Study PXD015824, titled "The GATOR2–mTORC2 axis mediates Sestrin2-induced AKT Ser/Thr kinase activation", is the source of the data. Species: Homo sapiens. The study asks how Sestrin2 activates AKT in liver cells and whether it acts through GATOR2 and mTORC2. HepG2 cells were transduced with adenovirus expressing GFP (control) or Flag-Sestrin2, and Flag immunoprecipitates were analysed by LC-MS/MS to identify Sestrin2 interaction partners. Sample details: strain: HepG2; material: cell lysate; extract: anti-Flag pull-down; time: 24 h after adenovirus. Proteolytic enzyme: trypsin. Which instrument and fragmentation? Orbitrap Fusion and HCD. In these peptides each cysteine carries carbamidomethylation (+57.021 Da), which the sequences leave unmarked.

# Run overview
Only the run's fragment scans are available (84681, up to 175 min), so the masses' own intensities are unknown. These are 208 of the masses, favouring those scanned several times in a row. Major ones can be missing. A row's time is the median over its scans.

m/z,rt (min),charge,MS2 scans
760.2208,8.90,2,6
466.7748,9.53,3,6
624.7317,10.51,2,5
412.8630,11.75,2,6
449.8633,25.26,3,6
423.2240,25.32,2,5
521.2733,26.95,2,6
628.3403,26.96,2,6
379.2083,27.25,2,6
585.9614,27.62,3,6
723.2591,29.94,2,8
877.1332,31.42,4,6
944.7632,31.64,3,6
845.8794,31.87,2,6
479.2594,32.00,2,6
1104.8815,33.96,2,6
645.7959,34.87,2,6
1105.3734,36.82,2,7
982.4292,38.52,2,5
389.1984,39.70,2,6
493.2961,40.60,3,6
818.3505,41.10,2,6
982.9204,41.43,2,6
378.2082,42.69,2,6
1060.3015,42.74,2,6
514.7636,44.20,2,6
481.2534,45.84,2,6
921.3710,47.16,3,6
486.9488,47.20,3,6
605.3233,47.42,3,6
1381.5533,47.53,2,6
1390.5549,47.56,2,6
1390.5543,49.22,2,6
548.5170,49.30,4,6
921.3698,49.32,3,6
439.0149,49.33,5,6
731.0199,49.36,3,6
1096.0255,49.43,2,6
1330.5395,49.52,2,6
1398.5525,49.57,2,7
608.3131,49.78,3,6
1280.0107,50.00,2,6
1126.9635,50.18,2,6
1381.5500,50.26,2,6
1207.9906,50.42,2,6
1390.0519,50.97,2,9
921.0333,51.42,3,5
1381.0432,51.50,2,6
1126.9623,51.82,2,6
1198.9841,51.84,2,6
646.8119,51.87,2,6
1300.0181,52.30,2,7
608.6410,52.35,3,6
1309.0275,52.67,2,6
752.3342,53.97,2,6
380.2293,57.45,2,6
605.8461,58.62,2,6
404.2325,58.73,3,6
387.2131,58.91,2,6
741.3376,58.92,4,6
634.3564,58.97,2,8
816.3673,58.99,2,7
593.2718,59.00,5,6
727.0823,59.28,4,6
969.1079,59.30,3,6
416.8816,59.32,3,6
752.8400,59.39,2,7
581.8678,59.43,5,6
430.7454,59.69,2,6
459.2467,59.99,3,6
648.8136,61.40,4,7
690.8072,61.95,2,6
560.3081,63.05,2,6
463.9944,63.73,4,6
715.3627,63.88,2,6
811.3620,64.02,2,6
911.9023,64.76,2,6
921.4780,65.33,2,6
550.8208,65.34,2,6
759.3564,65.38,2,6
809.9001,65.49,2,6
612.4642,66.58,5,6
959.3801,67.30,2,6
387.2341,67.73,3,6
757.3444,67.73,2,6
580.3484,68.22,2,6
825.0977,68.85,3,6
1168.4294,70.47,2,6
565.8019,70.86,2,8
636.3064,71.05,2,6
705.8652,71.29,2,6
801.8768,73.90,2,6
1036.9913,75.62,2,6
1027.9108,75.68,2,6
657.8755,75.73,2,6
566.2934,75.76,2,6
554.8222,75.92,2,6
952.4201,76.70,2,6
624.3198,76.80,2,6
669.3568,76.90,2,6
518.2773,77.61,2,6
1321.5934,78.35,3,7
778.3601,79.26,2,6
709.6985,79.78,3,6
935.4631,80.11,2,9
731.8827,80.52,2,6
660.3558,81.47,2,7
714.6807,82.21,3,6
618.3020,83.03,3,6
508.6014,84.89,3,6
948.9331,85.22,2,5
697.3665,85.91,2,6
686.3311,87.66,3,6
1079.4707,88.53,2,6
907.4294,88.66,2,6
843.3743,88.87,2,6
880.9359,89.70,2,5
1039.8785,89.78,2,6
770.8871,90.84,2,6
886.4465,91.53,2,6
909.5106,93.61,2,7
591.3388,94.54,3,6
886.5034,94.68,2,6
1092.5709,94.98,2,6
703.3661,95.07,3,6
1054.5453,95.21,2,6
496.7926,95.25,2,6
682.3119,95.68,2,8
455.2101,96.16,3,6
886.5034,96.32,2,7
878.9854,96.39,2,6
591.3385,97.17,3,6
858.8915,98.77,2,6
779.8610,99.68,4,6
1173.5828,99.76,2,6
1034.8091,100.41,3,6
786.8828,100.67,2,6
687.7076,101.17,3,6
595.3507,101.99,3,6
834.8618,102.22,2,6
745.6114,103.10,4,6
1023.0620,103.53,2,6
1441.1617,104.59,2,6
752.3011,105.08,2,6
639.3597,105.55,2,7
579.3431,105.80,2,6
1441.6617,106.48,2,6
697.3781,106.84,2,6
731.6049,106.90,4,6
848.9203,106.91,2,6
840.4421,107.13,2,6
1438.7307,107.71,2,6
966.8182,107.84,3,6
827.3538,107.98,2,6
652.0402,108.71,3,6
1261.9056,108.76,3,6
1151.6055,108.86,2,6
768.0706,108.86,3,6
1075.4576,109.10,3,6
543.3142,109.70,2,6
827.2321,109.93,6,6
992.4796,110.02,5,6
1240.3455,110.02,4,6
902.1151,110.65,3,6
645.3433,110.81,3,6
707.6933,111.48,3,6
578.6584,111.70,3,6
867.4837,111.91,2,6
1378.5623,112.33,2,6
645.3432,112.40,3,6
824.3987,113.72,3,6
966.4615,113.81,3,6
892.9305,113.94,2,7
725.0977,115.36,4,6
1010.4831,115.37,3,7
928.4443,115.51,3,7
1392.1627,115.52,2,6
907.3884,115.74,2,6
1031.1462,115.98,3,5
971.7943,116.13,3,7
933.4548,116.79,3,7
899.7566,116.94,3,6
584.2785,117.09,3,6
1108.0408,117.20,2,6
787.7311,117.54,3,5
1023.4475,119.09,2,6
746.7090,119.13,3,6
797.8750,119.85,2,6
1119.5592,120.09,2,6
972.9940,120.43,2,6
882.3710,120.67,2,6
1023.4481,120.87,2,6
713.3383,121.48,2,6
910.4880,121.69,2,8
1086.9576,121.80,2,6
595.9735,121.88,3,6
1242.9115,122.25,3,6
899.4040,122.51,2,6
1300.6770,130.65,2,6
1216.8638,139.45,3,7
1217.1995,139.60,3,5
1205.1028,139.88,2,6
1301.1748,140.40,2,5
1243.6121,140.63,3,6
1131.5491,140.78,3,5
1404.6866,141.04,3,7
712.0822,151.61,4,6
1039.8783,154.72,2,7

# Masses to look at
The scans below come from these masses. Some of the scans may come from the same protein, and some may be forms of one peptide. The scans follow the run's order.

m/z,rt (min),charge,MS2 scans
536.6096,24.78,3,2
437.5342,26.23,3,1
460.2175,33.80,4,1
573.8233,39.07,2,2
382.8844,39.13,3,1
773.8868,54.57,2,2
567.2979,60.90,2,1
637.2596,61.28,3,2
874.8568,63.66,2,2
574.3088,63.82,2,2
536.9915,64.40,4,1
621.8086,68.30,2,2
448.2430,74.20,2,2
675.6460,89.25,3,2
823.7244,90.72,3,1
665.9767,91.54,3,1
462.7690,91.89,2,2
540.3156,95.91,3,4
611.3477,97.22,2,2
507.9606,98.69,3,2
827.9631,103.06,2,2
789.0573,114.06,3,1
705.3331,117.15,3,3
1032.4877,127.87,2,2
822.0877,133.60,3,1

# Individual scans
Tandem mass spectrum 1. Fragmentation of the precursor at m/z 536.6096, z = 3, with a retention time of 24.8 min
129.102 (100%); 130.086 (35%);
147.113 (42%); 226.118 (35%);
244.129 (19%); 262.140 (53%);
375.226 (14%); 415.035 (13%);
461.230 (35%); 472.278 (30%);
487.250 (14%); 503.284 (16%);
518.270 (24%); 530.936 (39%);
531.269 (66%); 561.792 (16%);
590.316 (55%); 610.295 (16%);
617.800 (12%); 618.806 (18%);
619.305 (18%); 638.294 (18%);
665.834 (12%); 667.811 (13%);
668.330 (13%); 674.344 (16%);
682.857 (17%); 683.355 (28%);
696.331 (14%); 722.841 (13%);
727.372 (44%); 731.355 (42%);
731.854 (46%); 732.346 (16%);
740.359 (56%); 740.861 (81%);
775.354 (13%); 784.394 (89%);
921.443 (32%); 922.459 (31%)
Top candidate: KDKDSIHGHSQLDK
ID confidence: 0.99
From: OTU domain-containing protein 4 (OTUD4, Q01804)
Annotated peaks: [(129.102, "y1-H2O"), (130.086, "y1-NH3"), (147.113, "y1"), (226.118, "b2-H2O"), (244.129, "b2"), (262.140, "y2"), (375.226, "y3"), (461.230, "y8(2+)"), (487.250, "b4"), (503.284, "y4"), (530.936, "p-NH3(3+)"), (531.269, "p-NH3(3+) isotope"), (590.316, "y5"), (610.295, "y11-NH3(2+)"), (618.806, "y11(2+)"), (619.305, "y11(2+) isotope"), (674.344, "y12-NH3(2+)"), (682.857, "y12(2+)"), (683.355, "y12(2+) isotope"), (722.841, "b13-NH3(2+)"), (727.372, "y6"), (731.355, "b13(2+)"), (731.854, "y13-NH3(2+)"), (740.359, "y13(2+)"), (740.861, "y13(2+) isotope"), (784.394, "y7"), (921.443, "y8")]

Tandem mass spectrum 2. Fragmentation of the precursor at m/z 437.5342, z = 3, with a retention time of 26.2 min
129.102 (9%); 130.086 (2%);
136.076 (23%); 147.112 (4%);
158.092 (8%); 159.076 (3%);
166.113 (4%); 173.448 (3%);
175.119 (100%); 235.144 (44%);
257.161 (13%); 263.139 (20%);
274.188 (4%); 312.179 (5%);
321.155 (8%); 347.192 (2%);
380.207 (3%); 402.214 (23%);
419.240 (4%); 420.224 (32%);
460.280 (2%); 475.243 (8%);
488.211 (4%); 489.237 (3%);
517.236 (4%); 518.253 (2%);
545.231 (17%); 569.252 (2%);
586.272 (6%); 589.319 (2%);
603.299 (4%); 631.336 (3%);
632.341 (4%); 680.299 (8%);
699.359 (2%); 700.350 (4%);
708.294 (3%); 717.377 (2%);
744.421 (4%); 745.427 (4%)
Top candidate: SRDEGYQYHR
ID confidence: 0.99
From: OTU domain-containing protein 4 (OTUD4, Q01804)
Annotated peaks: [(136.076, "immonium Y"), (158.092, "y1-NH3"), (175.119, "y1"), (312.179, "y2"), (475.243, "y3"), (488.211, "b4"), (517.236, "a5"), (545.231, "b5"), (586.272, "y4-NH3"), (603.299, "y4"), (680.299, "a6"), (708.294, "b6")]

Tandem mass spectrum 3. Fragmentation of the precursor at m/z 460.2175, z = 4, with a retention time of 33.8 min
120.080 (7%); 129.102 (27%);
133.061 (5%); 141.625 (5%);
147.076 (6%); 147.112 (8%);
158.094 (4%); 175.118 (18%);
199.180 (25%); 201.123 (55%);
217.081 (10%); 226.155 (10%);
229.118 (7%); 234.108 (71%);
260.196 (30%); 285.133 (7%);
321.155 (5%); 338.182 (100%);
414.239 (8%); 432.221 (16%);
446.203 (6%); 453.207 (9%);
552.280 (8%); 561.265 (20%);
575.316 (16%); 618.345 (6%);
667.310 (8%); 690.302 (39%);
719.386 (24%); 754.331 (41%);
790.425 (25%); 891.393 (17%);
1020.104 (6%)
Top candidate: KPSTSGQNFHSDVDYR
ID confidence: 0.99
From: OTU domain-containing protein 4 (OTUD4, Q01804)
Annotated peaks: [(120.080, "immonium F"), (158.094, "y1-NH3"), (175.118, "y1"), (226.155, "b2"), (321.155, "y2-NH3"), (338.182, "y2"), (414.239, "b4"), (446.203, "y7(2+)"), (453.207, "y3"), (552.280, "y4"), (667.310, "y5"), (754.331, "y6"), (891.393, "y7")]

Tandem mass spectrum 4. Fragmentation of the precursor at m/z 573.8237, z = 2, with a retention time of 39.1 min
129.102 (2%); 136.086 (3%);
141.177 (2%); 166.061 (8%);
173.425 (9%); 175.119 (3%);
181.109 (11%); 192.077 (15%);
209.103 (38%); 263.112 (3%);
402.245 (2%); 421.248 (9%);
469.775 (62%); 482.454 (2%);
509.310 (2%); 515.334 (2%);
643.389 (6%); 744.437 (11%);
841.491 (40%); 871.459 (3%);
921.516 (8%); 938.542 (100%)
Top candidate: AHPPTQILNR
ID confidence: 0.99
From: OTU domain-containing protein 4 (OTUD4, Q01804)
Annotated peaks: [(175.119, "y1"), (181.109, "a2"), (209.103, "b2"), (402.245, "y3"), (421.248, "y7(2+)"), (469.775, "y8(2+)"), (515.334, "y4"), (643.389, "y5"), (744.437, "y6"), (841.491, "y7"), (921.516, "y8-NH3"), (938.542, "y8")]

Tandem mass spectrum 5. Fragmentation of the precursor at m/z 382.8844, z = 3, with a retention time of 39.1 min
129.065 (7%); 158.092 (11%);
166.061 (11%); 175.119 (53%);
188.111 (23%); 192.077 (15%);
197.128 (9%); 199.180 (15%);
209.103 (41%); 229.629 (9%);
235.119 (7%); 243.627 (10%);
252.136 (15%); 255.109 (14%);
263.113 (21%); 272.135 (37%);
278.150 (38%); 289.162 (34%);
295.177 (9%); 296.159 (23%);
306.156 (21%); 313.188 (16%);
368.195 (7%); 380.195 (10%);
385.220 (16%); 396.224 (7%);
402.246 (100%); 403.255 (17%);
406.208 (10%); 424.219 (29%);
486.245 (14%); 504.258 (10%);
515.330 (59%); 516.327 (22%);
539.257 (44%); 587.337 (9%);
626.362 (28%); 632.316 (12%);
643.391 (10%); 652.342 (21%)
Same neutral mass as scan 4, at another charge and at about the same time. Shared peaks include scan 4's b2, y1, y3, y4 and y5.
Top candidate: AHPPTQILNR
ID confidence: 0.99
From: OTU domain-containing protein 4 (OTUD4, Q01804)
Annotated peaks: [(158.092, "y1-NH3"), (175.119, "y1"), (209.103, "b2"), (235.119, "internal HP"), (243.627, "b5-H2O(2+)"), (272.135, "y2-NH3"), (278.150, "internal PPT-H2O"), (289.162, "y2"), (296.159, "internal PPT"), (306.156, "b3"), (385.220, "y3-NH3"), (402.246, "y3"), (424.219, "internal PPTQ"), (486.245, "b5-H2O"), (504.258, "b5"), (515.330, "y4"), (626.362, "y5-NH3"), (632.316, "b6"), (643.391, "y5")]

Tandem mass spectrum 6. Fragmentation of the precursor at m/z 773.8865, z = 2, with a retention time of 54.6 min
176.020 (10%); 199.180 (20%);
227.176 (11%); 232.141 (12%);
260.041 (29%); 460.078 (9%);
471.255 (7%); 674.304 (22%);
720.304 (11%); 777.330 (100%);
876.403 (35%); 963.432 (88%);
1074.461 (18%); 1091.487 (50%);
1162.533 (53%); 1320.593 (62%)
Top candidate: ILGTAQSVGCNVDGR
ID confidence: 0.99
From: Large ribosomal subunit protein uL11 (RPL12, P30050)
Annotated peaks: [(199.180, "a2"), (227.176, "b2"), (232.141, "y2"), (720.304, "y6"), (777.330, "y7"), (876.403, "y8"), (963.432, "y9"), (1074.461, "y10-NH3"), (1091.487, "y10"), (1162.533, "y11"), (1320.593, "y13")]

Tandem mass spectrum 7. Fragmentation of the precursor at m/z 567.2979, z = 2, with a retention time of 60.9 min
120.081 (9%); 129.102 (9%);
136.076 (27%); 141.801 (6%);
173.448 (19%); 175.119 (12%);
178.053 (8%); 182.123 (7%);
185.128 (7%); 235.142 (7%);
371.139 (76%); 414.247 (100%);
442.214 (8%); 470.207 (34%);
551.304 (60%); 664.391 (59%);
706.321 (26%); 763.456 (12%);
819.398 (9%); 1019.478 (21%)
Top candidate: [-17.0265]-QMQVLHPAAR
ID confidence: 0.99
From: T-complex protein 1 subunit delta (CCT4, P50991)
Annotated peaks: [(175.119, "y1"), (371.139, "b3"), (414.247, "y4"), (442.214, "a4"), (470.207, "b4"), (551.304, "y5"), (664.391, "y6"), (763.456, "y7")]

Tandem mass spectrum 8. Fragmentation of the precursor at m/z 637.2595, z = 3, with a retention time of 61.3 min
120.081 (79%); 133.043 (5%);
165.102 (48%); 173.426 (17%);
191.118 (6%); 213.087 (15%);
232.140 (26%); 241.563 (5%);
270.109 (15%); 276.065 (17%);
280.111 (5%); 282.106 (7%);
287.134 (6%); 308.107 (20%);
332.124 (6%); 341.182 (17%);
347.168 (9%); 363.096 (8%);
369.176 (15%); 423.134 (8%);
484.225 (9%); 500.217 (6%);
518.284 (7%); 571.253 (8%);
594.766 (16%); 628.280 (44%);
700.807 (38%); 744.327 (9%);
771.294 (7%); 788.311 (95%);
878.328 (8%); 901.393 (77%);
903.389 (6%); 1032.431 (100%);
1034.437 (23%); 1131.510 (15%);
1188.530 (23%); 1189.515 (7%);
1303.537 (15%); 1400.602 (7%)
Top candidate: FCDSPDGVMLCGSHDGR
ID confidence: 0.99
From: Reelin (RELN, P78509)
Annotated peaks: [(120.081, "immonium F"), (133.043, "immonium C(cam)"), (213.087, "internal PD"), (232.140, "y2"), (270.109, "internal PDG"), (276.065, "internal CD"), (280.111, "a2"), (308.107, "b2"), (347.168, "y3"), (363.096, "internal CDS"), (369.176, "internal PDGV"), (423.134, "b3"), (484.225, "y4"), (500.217, "internal PDGVM"), (571.253, "y5"), (594.766, "y11(2+)"), (628.280, "y6"), (700.807, "y13(2+)"), (744.327, "y14(2+)"), (771.294, "y7-NH3"), (788.311, "y7"), (878.328, "b8"), (901.393, "y8"), (1032.431, "y9"), (1131.510, "y10"), (1188.530, "y11"), (1303.537, "y12"), (1400.602, "y13")]

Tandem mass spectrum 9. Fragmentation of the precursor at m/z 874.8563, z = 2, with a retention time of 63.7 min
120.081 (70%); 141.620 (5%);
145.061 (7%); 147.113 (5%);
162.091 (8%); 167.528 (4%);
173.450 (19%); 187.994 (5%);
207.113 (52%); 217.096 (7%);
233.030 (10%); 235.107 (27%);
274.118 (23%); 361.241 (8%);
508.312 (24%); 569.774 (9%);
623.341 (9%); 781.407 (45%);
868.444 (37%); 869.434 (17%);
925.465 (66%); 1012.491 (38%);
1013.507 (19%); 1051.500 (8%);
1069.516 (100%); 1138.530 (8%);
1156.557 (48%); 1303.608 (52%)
Top candidate: no peptide assigned

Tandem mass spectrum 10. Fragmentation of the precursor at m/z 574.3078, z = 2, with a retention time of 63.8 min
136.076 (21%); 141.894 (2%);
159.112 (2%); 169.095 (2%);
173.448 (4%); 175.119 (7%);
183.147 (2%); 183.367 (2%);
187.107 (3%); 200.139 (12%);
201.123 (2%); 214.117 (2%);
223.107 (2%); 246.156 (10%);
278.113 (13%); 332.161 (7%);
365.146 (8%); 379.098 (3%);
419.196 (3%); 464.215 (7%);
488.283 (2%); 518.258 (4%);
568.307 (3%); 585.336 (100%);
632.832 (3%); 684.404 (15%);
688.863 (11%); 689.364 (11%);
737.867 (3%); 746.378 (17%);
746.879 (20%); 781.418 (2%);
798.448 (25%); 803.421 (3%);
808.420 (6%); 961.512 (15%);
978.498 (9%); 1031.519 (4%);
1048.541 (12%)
Top candidate: VSYNVPLEAR
ID confidence: 0.99
From: Reelin (RELN, P78509)
Annotated peaks: [(136.076, "immonium Y"), (159.112, "a2"), (169.095, "b2-H2O"), (175.119, "y1"), (187.107, "b2"), (214.117, "internal NV"), (246.156, "y2"), (278.113, "internal YN"), (332.161, "b3-H2O"), (365.146, "internal SYN"), (464.215, "b4"), (488.283, "y4"), (568.307, "y5-NH3"), (585.336, "y5"), (684.404, "y6"), (781.418, "y7-NH3"), (798.448, "y7"), (961.512, "y8"), (1031.519, "y9-NH3"), (1048.541, "y9")]

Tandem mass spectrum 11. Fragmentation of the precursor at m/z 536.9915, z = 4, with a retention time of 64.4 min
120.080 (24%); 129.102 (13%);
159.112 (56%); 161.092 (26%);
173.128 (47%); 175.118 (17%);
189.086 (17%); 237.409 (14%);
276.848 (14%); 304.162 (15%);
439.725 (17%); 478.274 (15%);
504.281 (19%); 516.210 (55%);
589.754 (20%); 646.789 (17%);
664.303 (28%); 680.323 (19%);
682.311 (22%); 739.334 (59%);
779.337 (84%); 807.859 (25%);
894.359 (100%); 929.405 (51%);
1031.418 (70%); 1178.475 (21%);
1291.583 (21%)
Top candidate: TSVNEHWLFHDDCTVER
ID confidence: 0.99
From: Reelin (RELN, P78509)
Annotated peaks: [(120.080, "immonium F"), (161.092, "a2"), (175.118, "y1"), (189.086, "b2"), (304.162, "y2"), (504.281, "y4"), (516.210, "y8(2+)"), (589.754, "y9(2+)"), (664.303, "y5"), (739.334, "y11(2+)"), (779.337, "y6"), (807.859, "y12(2+)"), (894.359, "y7"), (929.405, "y14(2+)"), (1031.418, "y8"), (1178.475, "y9"), (1291.583, "y10")]

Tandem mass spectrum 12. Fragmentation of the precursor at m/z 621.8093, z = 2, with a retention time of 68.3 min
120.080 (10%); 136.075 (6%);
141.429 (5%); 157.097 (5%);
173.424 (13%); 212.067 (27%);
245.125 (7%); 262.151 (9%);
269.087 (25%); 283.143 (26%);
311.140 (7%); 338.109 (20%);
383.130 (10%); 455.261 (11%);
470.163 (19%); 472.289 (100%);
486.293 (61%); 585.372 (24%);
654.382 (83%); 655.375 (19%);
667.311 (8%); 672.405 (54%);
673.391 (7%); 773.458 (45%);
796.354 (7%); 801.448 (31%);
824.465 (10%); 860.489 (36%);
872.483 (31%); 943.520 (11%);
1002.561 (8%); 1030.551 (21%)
Top candidate: N[-17.0265]NGNSTSLPLSR
ID confidence: 0.30
Runners-up: NN[-17.0265]GNSTSLPLSR (0.30); NNGN[-17.0265]STSLPLSR (0.10)
From: OTU domain-containing protein 4 (OTUD4, Q01804), if the peptide is right
Annotated peaks, assuming the first: [(212.067, "b2"), (245.125, "y2-NH3"), (262.151, "y2"), (269.087, "b3"), (383.130, "b4"), (455.261, "y4-NH3"), (470.163, "b5"), (472.289, "y4"), (585.372, "y5"), (655.375, "y6-NH3"), (672.405, "y6"), (773.458, "y7"), (860.489, "y8")]

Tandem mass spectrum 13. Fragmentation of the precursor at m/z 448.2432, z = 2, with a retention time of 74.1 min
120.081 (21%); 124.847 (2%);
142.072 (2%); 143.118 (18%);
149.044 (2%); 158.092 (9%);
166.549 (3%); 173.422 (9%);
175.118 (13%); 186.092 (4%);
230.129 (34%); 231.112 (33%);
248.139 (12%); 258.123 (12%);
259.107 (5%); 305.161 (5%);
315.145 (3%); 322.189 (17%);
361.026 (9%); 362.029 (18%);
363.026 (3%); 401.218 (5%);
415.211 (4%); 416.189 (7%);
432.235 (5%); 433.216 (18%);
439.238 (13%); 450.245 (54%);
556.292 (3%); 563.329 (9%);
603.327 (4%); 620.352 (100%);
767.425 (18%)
Top candidate: QFGIQFR
ID confidence: 0.99
From: Reelin (RELN, P78509)
Annotated peaks: [(120.081, "immonium F"), (158.092, "y1-NH3"), (175.118, "y1"), (248.139, "a2"), (258.123, "b2-H2O"), (259.107, "b2-NH3"), (305.161, "a3"), (315.145, "b3-H2O"), (322.189, "y2"), (432.235, "y3-H2O"), (433.216, "y3-NH3"), (439.238, "p-H2O(2+)"), (450.245, "y3"), (556.292, "b5-H2O"), (563.329, "y4"), (603.327, "y5-NH3"), (620.352, "y5"), (767.425, "y6")]

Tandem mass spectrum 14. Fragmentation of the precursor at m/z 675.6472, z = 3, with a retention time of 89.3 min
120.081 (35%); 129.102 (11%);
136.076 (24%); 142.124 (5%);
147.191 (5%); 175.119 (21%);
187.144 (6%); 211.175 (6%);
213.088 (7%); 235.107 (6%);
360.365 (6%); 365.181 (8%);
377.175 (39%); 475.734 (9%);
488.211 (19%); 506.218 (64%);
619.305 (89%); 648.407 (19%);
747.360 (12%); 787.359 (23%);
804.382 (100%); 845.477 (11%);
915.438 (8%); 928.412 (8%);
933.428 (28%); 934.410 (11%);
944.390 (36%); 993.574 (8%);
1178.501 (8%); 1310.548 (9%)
Top candidate: NPDFLKDDFEGQLESDR
ID confidence: 0.99
From: Reelin (RELN, P78509)
Annotated peaks: [(120.081, "immonium F"), (175.119, "y1"), (213.088, "internal PD"), (365.181, "y6-H2O(2+)"), (377.175, "y3"), (488.211, "y4-H2O"), (506.218, "y4"), (619.305, "y5"), (747.360, "y6"), (787.359, "y7-NH3"), (804.382, "y7"), (928.412, "b8-NH3"), (933.428, "y8"), (1178.501, "y10-NH3"), (1310.548, "y11")]

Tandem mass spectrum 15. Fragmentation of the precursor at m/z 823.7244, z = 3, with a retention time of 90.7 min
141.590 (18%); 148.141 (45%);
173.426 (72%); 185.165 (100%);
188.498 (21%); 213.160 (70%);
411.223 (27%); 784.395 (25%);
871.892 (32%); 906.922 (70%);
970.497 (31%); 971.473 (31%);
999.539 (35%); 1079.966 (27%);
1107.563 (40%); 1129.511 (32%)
Top candidate: IVVGCEATSCGDLHSVMLEYTK
ID confidence: 0.60
From: Reelin (RELN, P78509), if the peptide is right
Annotated peaks: [(185.165, "a2"), (213.160, "b2"), (411.223, "y3"), (784.395, "y6"), (970.497, "y8"), (1107.563, "y9")]

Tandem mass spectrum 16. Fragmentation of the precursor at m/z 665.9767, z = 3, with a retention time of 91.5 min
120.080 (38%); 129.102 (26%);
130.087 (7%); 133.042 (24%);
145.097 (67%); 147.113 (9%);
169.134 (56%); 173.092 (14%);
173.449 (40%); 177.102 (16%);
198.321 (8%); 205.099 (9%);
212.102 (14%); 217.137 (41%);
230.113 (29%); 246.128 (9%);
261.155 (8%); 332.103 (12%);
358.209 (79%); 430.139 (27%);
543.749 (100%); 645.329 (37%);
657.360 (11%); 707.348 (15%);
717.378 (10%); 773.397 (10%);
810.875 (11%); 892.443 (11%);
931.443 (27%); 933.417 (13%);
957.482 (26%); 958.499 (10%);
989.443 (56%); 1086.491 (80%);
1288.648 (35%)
Top candidate: TAGFCGNPSFHLYWPNK
ID confidence: 0.99
From: Reelin (RELN, P78509)
Annotated peaks: [(120.080, "immonium F"), (129.102, "y1-H2O"), (130.087, "y1-NH3"), (133.042, "immonium C(cam)"), (145.097, "a2"), (147.113, "y1"), (173.092, "b2"), (212.102, "b3-H2O"), (230.113, "b3"), (261.155, "y2"), (332.103, "internal CGN"), (358.209, "y3"), (707.348, "y5"), (1288.648, "y10")]

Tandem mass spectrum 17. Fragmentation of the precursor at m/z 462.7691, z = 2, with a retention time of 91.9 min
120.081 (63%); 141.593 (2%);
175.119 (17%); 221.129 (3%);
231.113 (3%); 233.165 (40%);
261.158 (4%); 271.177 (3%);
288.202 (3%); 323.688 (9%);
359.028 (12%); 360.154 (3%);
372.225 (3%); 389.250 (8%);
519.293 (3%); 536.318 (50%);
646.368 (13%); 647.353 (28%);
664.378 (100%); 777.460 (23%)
Top candidate: FLQFTLR
ID confidence: 0.99
From: Reelin (RELN, P78509)
Annotated peaks: [(120.081, "immonium F"), (175.119, "y1"), (233.165, "a2"), (261.158, "b2"), (271.177, "y2-NH3"), (288.202, "y2"), (323.688, "y5-H2O(2+)"), (372.225, "y3-NH3"), (389.250, "y3"), (519.293, "y4-NH3"), (536.318, "y4"), (646.368, "y5-H2O"), (647.353, "y5-NH3"), (664.378, "y5"), (777.460, "y6")]

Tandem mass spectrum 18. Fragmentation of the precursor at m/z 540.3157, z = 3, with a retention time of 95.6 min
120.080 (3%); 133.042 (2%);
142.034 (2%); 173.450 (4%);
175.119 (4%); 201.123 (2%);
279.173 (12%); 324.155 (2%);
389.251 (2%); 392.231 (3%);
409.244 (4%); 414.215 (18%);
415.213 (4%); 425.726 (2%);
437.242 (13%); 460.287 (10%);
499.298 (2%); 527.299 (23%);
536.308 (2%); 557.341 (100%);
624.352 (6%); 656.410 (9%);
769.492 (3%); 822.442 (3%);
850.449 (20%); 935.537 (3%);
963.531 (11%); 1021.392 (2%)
Top candidate: YLHLPPEIVPATLR
ID confidence: 0.99
From: Small ribosomal subunit protein eS10 (RPS10, P46783)
Annotated peaks: [(175.119, "y1"), (279.173, "y5(2+)"), (324.155, "internal PPE"), (389.251, "y3"), (414.215, "b3"), (425.726, "b7(2+)"), (437.242, "internal LPPE"), (460.287, "y4"), (527.299, "b4"), (536.308, "internal PPEIV"), (557.341, "y5"), (624.352, "b5"), (656.410, "y6"), (769.492, "y7"), (850.449, "b7"), (935.537, "a8"), (963.531, "b8")]

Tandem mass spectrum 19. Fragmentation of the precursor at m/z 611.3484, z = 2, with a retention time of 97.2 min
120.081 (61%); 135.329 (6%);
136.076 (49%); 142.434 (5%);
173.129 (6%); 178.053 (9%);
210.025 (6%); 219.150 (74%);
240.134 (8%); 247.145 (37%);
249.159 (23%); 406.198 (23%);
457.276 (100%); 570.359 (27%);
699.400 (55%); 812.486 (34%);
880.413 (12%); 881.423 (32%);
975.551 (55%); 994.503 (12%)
Top candidate: FVYLELPAAAK
ID confidence: 0.99
From: Reelin (RELN, P78509)
Annotated peaks: [(120.081, "immonium F"), (136.076, "immonium Y"), (219.150, "a2"), (240.134, "internal PAA"), (247.145, "b2"), (406.198, "internal YLE"), (457.276, "y5"), (570.359, "y6"), (699.400, "y7"), (812.486, "y8"), (975.551, "y9")]

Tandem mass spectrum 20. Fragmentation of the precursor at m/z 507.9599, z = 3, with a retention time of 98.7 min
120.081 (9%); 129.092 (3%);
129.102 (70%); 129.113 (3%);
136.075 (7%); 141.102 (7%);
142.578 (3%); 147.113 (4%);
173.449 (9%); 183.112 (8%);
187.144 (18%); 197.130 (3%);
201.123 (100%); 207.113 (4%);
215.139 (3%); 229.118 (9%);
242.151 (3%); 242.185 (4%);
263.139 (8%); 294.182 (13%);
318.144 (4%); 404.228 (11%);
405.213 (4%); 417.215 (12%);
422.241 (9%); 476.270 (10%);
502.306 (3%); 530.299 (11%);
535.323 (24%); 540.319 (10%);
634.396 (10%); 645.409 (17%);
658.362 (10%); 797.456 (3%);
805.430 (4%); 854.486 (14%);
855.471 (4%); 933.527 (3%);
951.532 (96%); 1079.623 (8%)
Top candidate: DLTLKPGYVLQFK
ID confidence: 0.99
From: Reelin (RELN, P78509)
Annotated peaks: [(120.081, "immonium F"), (129.102, "y1-H2O"), (136.075, "immonium Y"), (147.113, "y1"), (187.144, "internal LT-CO"), (197.130, "internal LT-H2O"), (201.123, "a2"), (215.139, "internal LT"), (229.118, "b2"), (242.151, "internal LQ"), (242.185, "internal LK"), (263.139, "internal YV"), (294.182, "y2"), (318.144, "internal PGY"), (404.228, "y3-H2O"), (405.213, "y3-NH3"), (417.215, "internal PGYV"), (422.241, "y3"), (476.270, "y8(2+)"), (530.299, "internal PGYVL"), (535.323, "y4"), (540.319, "y9(2+)"), (634.396, "y5"), (797.456, "y6"), (854.486, "y7"), (951.532, "y8"), (1079.623, "y9")]

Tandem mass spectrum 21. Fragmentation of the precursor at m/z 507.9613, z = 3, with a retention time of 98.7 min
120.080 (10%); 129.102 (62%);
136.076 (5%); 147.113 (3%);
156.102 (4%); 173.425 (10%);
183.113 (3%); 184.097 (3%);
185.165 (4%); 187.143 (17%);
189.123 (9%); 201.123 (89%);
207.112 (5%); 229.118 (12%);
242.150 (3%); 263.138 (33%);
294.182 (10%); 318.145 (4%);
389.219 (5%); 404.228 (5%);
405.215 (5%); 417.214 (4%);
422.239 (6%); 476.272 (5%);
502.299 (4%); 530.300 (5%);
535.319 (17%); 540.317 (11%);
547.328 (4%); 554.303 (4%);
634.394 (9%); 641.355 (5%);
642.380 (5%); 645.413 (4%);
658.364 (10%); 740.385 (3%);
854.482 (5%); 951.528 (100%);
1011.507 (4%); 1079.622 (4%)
Same precursor as scan 20 and at about the same time. Shared peaks include that scan's y3, y4, y5, y7, y8, y8(2+), y9 and y9(2+).
Top candidate: DLTLKPGYVLQFK
ID confidence: 0.99
From: Reelin (RELN, P78509)
Annotated peaks: [(120.080, "immonium F"), (129.102, "y1-H2O"), (136.076, "immonium Y"), (147.113, "y1"), (201.123, "a2"), (229.118, "b2"), (242.150, "internal LQ"), (263.138, "internal YV"), (294.182, "y2"), (318.145, "internal PGY"), (389.219, "internal LQF"), (404.228, "y3-H2O"), (405.215, "y3-NH3"), (417.214, "internal PGYV"), (422.239, "y3"), (476.272, "y8(2+)"), (530.300, "internal PGYVL"), (535.319, "y4"), (540.317, "y9(2+)"), (634.394, "y5"), (854.482, "y7"), (951.528, "y8"), (1079.622, "y9")]

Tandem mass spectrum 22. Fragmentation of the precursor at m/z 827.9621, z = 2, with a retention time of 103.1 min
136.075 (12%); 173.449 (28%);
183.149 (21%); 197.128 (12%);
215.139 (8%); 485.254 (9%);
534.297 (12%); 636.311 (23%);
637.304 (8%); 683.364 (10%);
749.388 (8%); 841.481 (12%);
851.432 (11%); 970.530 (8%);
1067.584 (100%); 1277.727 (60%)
Top candidate: ITYPLPESLVGNPVR
ID confidence: 0.90
From: Reelin (RELN, P78509)
Annotated peaks: [(136.075, "immonium Y"), (197.128, "b2-H2O"), (215.139, "b2"), (534.297, "y10(2+)"), (841.481, "y8"), (970.530, "y9"), (1067.584, "y10"), (1277.727, "y12")]

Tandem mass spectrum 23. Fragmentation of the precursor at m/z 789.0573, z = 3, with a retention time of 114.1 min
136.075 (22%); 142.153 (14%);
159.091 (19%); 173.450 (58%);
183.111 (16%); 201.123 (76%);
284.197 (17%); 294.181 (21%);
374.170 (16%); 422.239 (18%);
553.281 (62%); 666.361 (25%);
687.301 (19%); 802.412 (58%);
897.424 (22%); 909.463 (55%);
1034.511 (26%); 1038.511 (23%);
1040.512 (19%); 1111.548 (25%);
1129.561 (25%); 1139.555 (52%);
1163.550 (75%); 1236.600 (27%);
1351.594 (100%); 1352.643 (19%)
Top candidate: EVYAVTHDLTPTEGWIMQFK
ID confidence: 0.90
From: Reelin (RELN, P78509)
Annotated peaks: [(136.075, "immonium Y"), (159.091, "immonium W"), (201.123, "a2"), (294.181, "y2"), (374.170, "b3-H2O"), (422.239, "y3"), (553.281, "y4"), (666.361, "y5"), (909.463, "y7"), (1038.511, "y8"), (1111.548, "b10-H2O"), (1129.561, "b10"), (1139.555, "y9"), (1236.600, "y10")]

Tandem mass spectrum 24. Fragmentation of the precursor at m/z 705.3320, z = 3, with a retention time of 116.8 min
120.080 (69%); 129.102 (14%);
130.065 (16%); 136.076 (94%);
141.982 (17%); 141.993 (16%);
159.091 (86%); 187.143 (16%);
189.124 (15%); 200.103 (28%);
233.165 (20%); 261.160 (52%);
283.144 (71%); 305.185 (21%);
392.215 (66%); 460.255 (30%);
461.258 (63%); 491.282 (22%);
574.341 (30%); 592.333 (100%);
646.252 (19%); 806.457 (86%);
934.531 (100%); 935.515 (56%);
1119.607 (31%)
Top candidate: no confident match

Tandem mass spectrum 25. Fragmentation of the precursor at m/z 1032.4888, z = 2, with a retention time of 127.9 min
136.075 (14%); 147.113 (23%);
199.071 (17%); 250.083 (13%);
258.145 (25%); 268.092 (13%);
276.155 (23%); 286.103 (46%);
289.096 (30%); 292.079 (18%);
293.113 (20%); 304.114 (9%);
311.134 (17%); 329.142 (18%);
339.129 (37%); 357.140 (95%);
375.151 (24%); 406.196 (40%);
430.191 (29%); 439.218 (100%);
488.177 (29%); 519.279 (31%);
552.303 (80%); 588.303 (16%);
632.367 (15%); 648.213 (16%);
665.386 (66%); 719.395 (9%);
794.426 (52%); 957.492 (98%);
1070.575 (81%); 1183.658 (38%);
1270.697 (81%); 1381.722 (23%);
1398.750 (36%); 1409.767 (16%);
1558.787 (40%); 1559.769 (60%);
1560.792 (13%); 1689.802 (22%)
Top candidate: ESSAMCQSLLYELLYEK
ID confidence: 0.99
From: OTU domain-containing protein 4 (OTUD4, Q01804)
Annotated peaks: [(136.075, "immonium Y"), (147.113, "y1"), (199.071, "b2-H2O"), (258.145, "y2-H2O"), (276.155, "y2"), (286.103, "b3-H2O"), (289.096, "internal CQ"), (292.079, "internal MC"), (293.113, "internal YE"), (304.114, "b3"), (357.140, "b4-H2O"), (375.151, "b4"), (406.196, "internal LYE"), (439.218, "y3"), (488.177, "b5-H2O"), (519.279, "internal LLYE"), (552.303, "y4"), (648.213, "b6-H2O"), (665.386, "y5"), (794.426, "y6"), (957.492, "y7"), (1070.575, "y8"), (1183.658, "y9"), (1270.697, "y10"), (1381.722, "y11-NH3"), (1398.750, "y11"), (1558.787, "y12")]

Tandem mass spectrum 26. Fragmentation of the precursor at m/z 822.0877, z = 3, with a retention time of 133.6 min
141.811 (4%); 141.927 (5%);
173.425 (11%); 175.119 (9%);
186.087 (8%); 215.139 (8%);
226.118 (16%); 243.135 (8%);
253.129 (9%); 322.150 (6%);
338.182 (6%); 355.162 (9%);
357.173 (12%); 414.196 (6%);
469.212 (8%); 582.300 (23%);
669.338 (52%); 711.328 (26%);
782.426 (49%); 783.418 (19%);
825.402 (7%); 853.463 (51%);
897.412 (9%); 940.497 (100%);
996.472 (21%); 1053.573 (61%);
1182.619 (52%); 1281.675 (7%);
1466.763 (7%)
Top candidate: LENPQEWVGQVEISALSLMYR selected as M+2
ID confidence: 0.99
From: OTU domain-containing protein 4 (OTUD4, Q01804)
Annotated peaks: [(175.119, "y1"), (186.087, "internal GQ"), (215.139, "a2"), (226.118, "internal PQ"), (243.135, "b2"), (338.182, "y2"), (355.162, "internal PQE"), (357.173, "b3"), (414.196, "internal GQVE"), (582.300, "b5"), (669.338, "y5"), (711.328, "b6"), (782.426, "y6"), (783.418, "y14(2+)"), (853.463, "y7"), (897.412, "b7"), (940.497, "y8"), (996.472, "b8"), (1053.573, "y9"), (1182.619, "y10"), (1281.675, "y11"), (1466.763, "y13")]

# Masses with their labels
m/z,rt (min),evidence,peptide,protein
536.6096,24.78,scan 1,KDKDSIHGHSQLDK,OTUD4
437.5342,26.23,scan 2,SRDEGYQYHR,OTUD4
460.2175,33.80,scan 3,KPSTSGQNFHSDVDYR,OTUD4
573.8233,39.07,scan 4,AHPPTQILNR,OTUD4
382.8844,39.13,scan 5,AHPPTQILNR,OTUD4
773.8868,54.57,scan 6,ILGTAQSVGCNVDGR,RPL12
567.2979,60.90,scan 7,[-17.0265]-QMQVLHPAAR,CCT4
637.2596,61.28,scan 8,FCDSPDGVMLCGSHDGR,RELN
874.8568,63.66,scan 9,unknown,-
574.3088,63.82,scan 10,VSYNVPLEAR,RELN
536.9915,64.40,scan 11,TSVNEHWLFHDDCTVER,RELN
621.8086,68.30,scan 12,N[-17.0265]NGNSTSLPLSR (only a guess),"OTUD4, if the peptide is right"
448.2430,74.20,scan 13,QFGIQFR,RELN
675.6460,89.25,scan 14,NPDFLKDDFEGQLESDR,RELN
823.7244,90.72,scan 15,IVVGCEATSCGDLHSVMLEYTK (uncertain),"RELN, if the peptide is right"
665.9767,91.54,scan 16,TAGFCGNPSFHLYWPNK,RELN
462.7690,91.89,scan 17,FLQFTLR,RELN
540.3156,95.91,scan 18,YLHLPPEIVPATLR,RPS10
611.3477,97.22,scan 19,FVYLELPAAAK,RELN
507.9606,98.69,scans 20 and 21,DLTLKPGYVLQFK,RELN
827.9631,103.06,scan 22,ITYPLPESLVGNPVR,RELN
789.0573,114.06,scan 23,EVYAVTHDLTPTEGWIMQFK,RELN
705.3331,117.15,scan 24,unknown,-
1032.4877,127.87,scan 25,ESSAMCQSLLYELLYEK,OTUD4
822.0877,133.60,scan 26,LENPQEWVGQVEISALSLMYR selected as M+2,OTUD4

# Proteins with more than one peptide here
- Scans 1, 2, 3, 4, 5, 25 and 26: 6 peptides of OTU domain-containing protein 4 (OTUD4, Q01804). These scans cover residues 94-114, 159-175, 347-362, 513-526, 961-970 and 1080-1089 of its 1114 residues. Scan 12 may belong here too.
- Scans 8, 10, 11, 13, 14, 16, 17, 19, 20, 21, 22 and 23: 11 peptides of Reelin (RELN, P78509). These scans cover residues 769-775, 834-840, 1181-1191, 1292-1304, 2165-2181, 2705-2758, 2819-2833, 3082-3098 and 3388-3397 of its 3460 residues. Scan 15 may belong here too.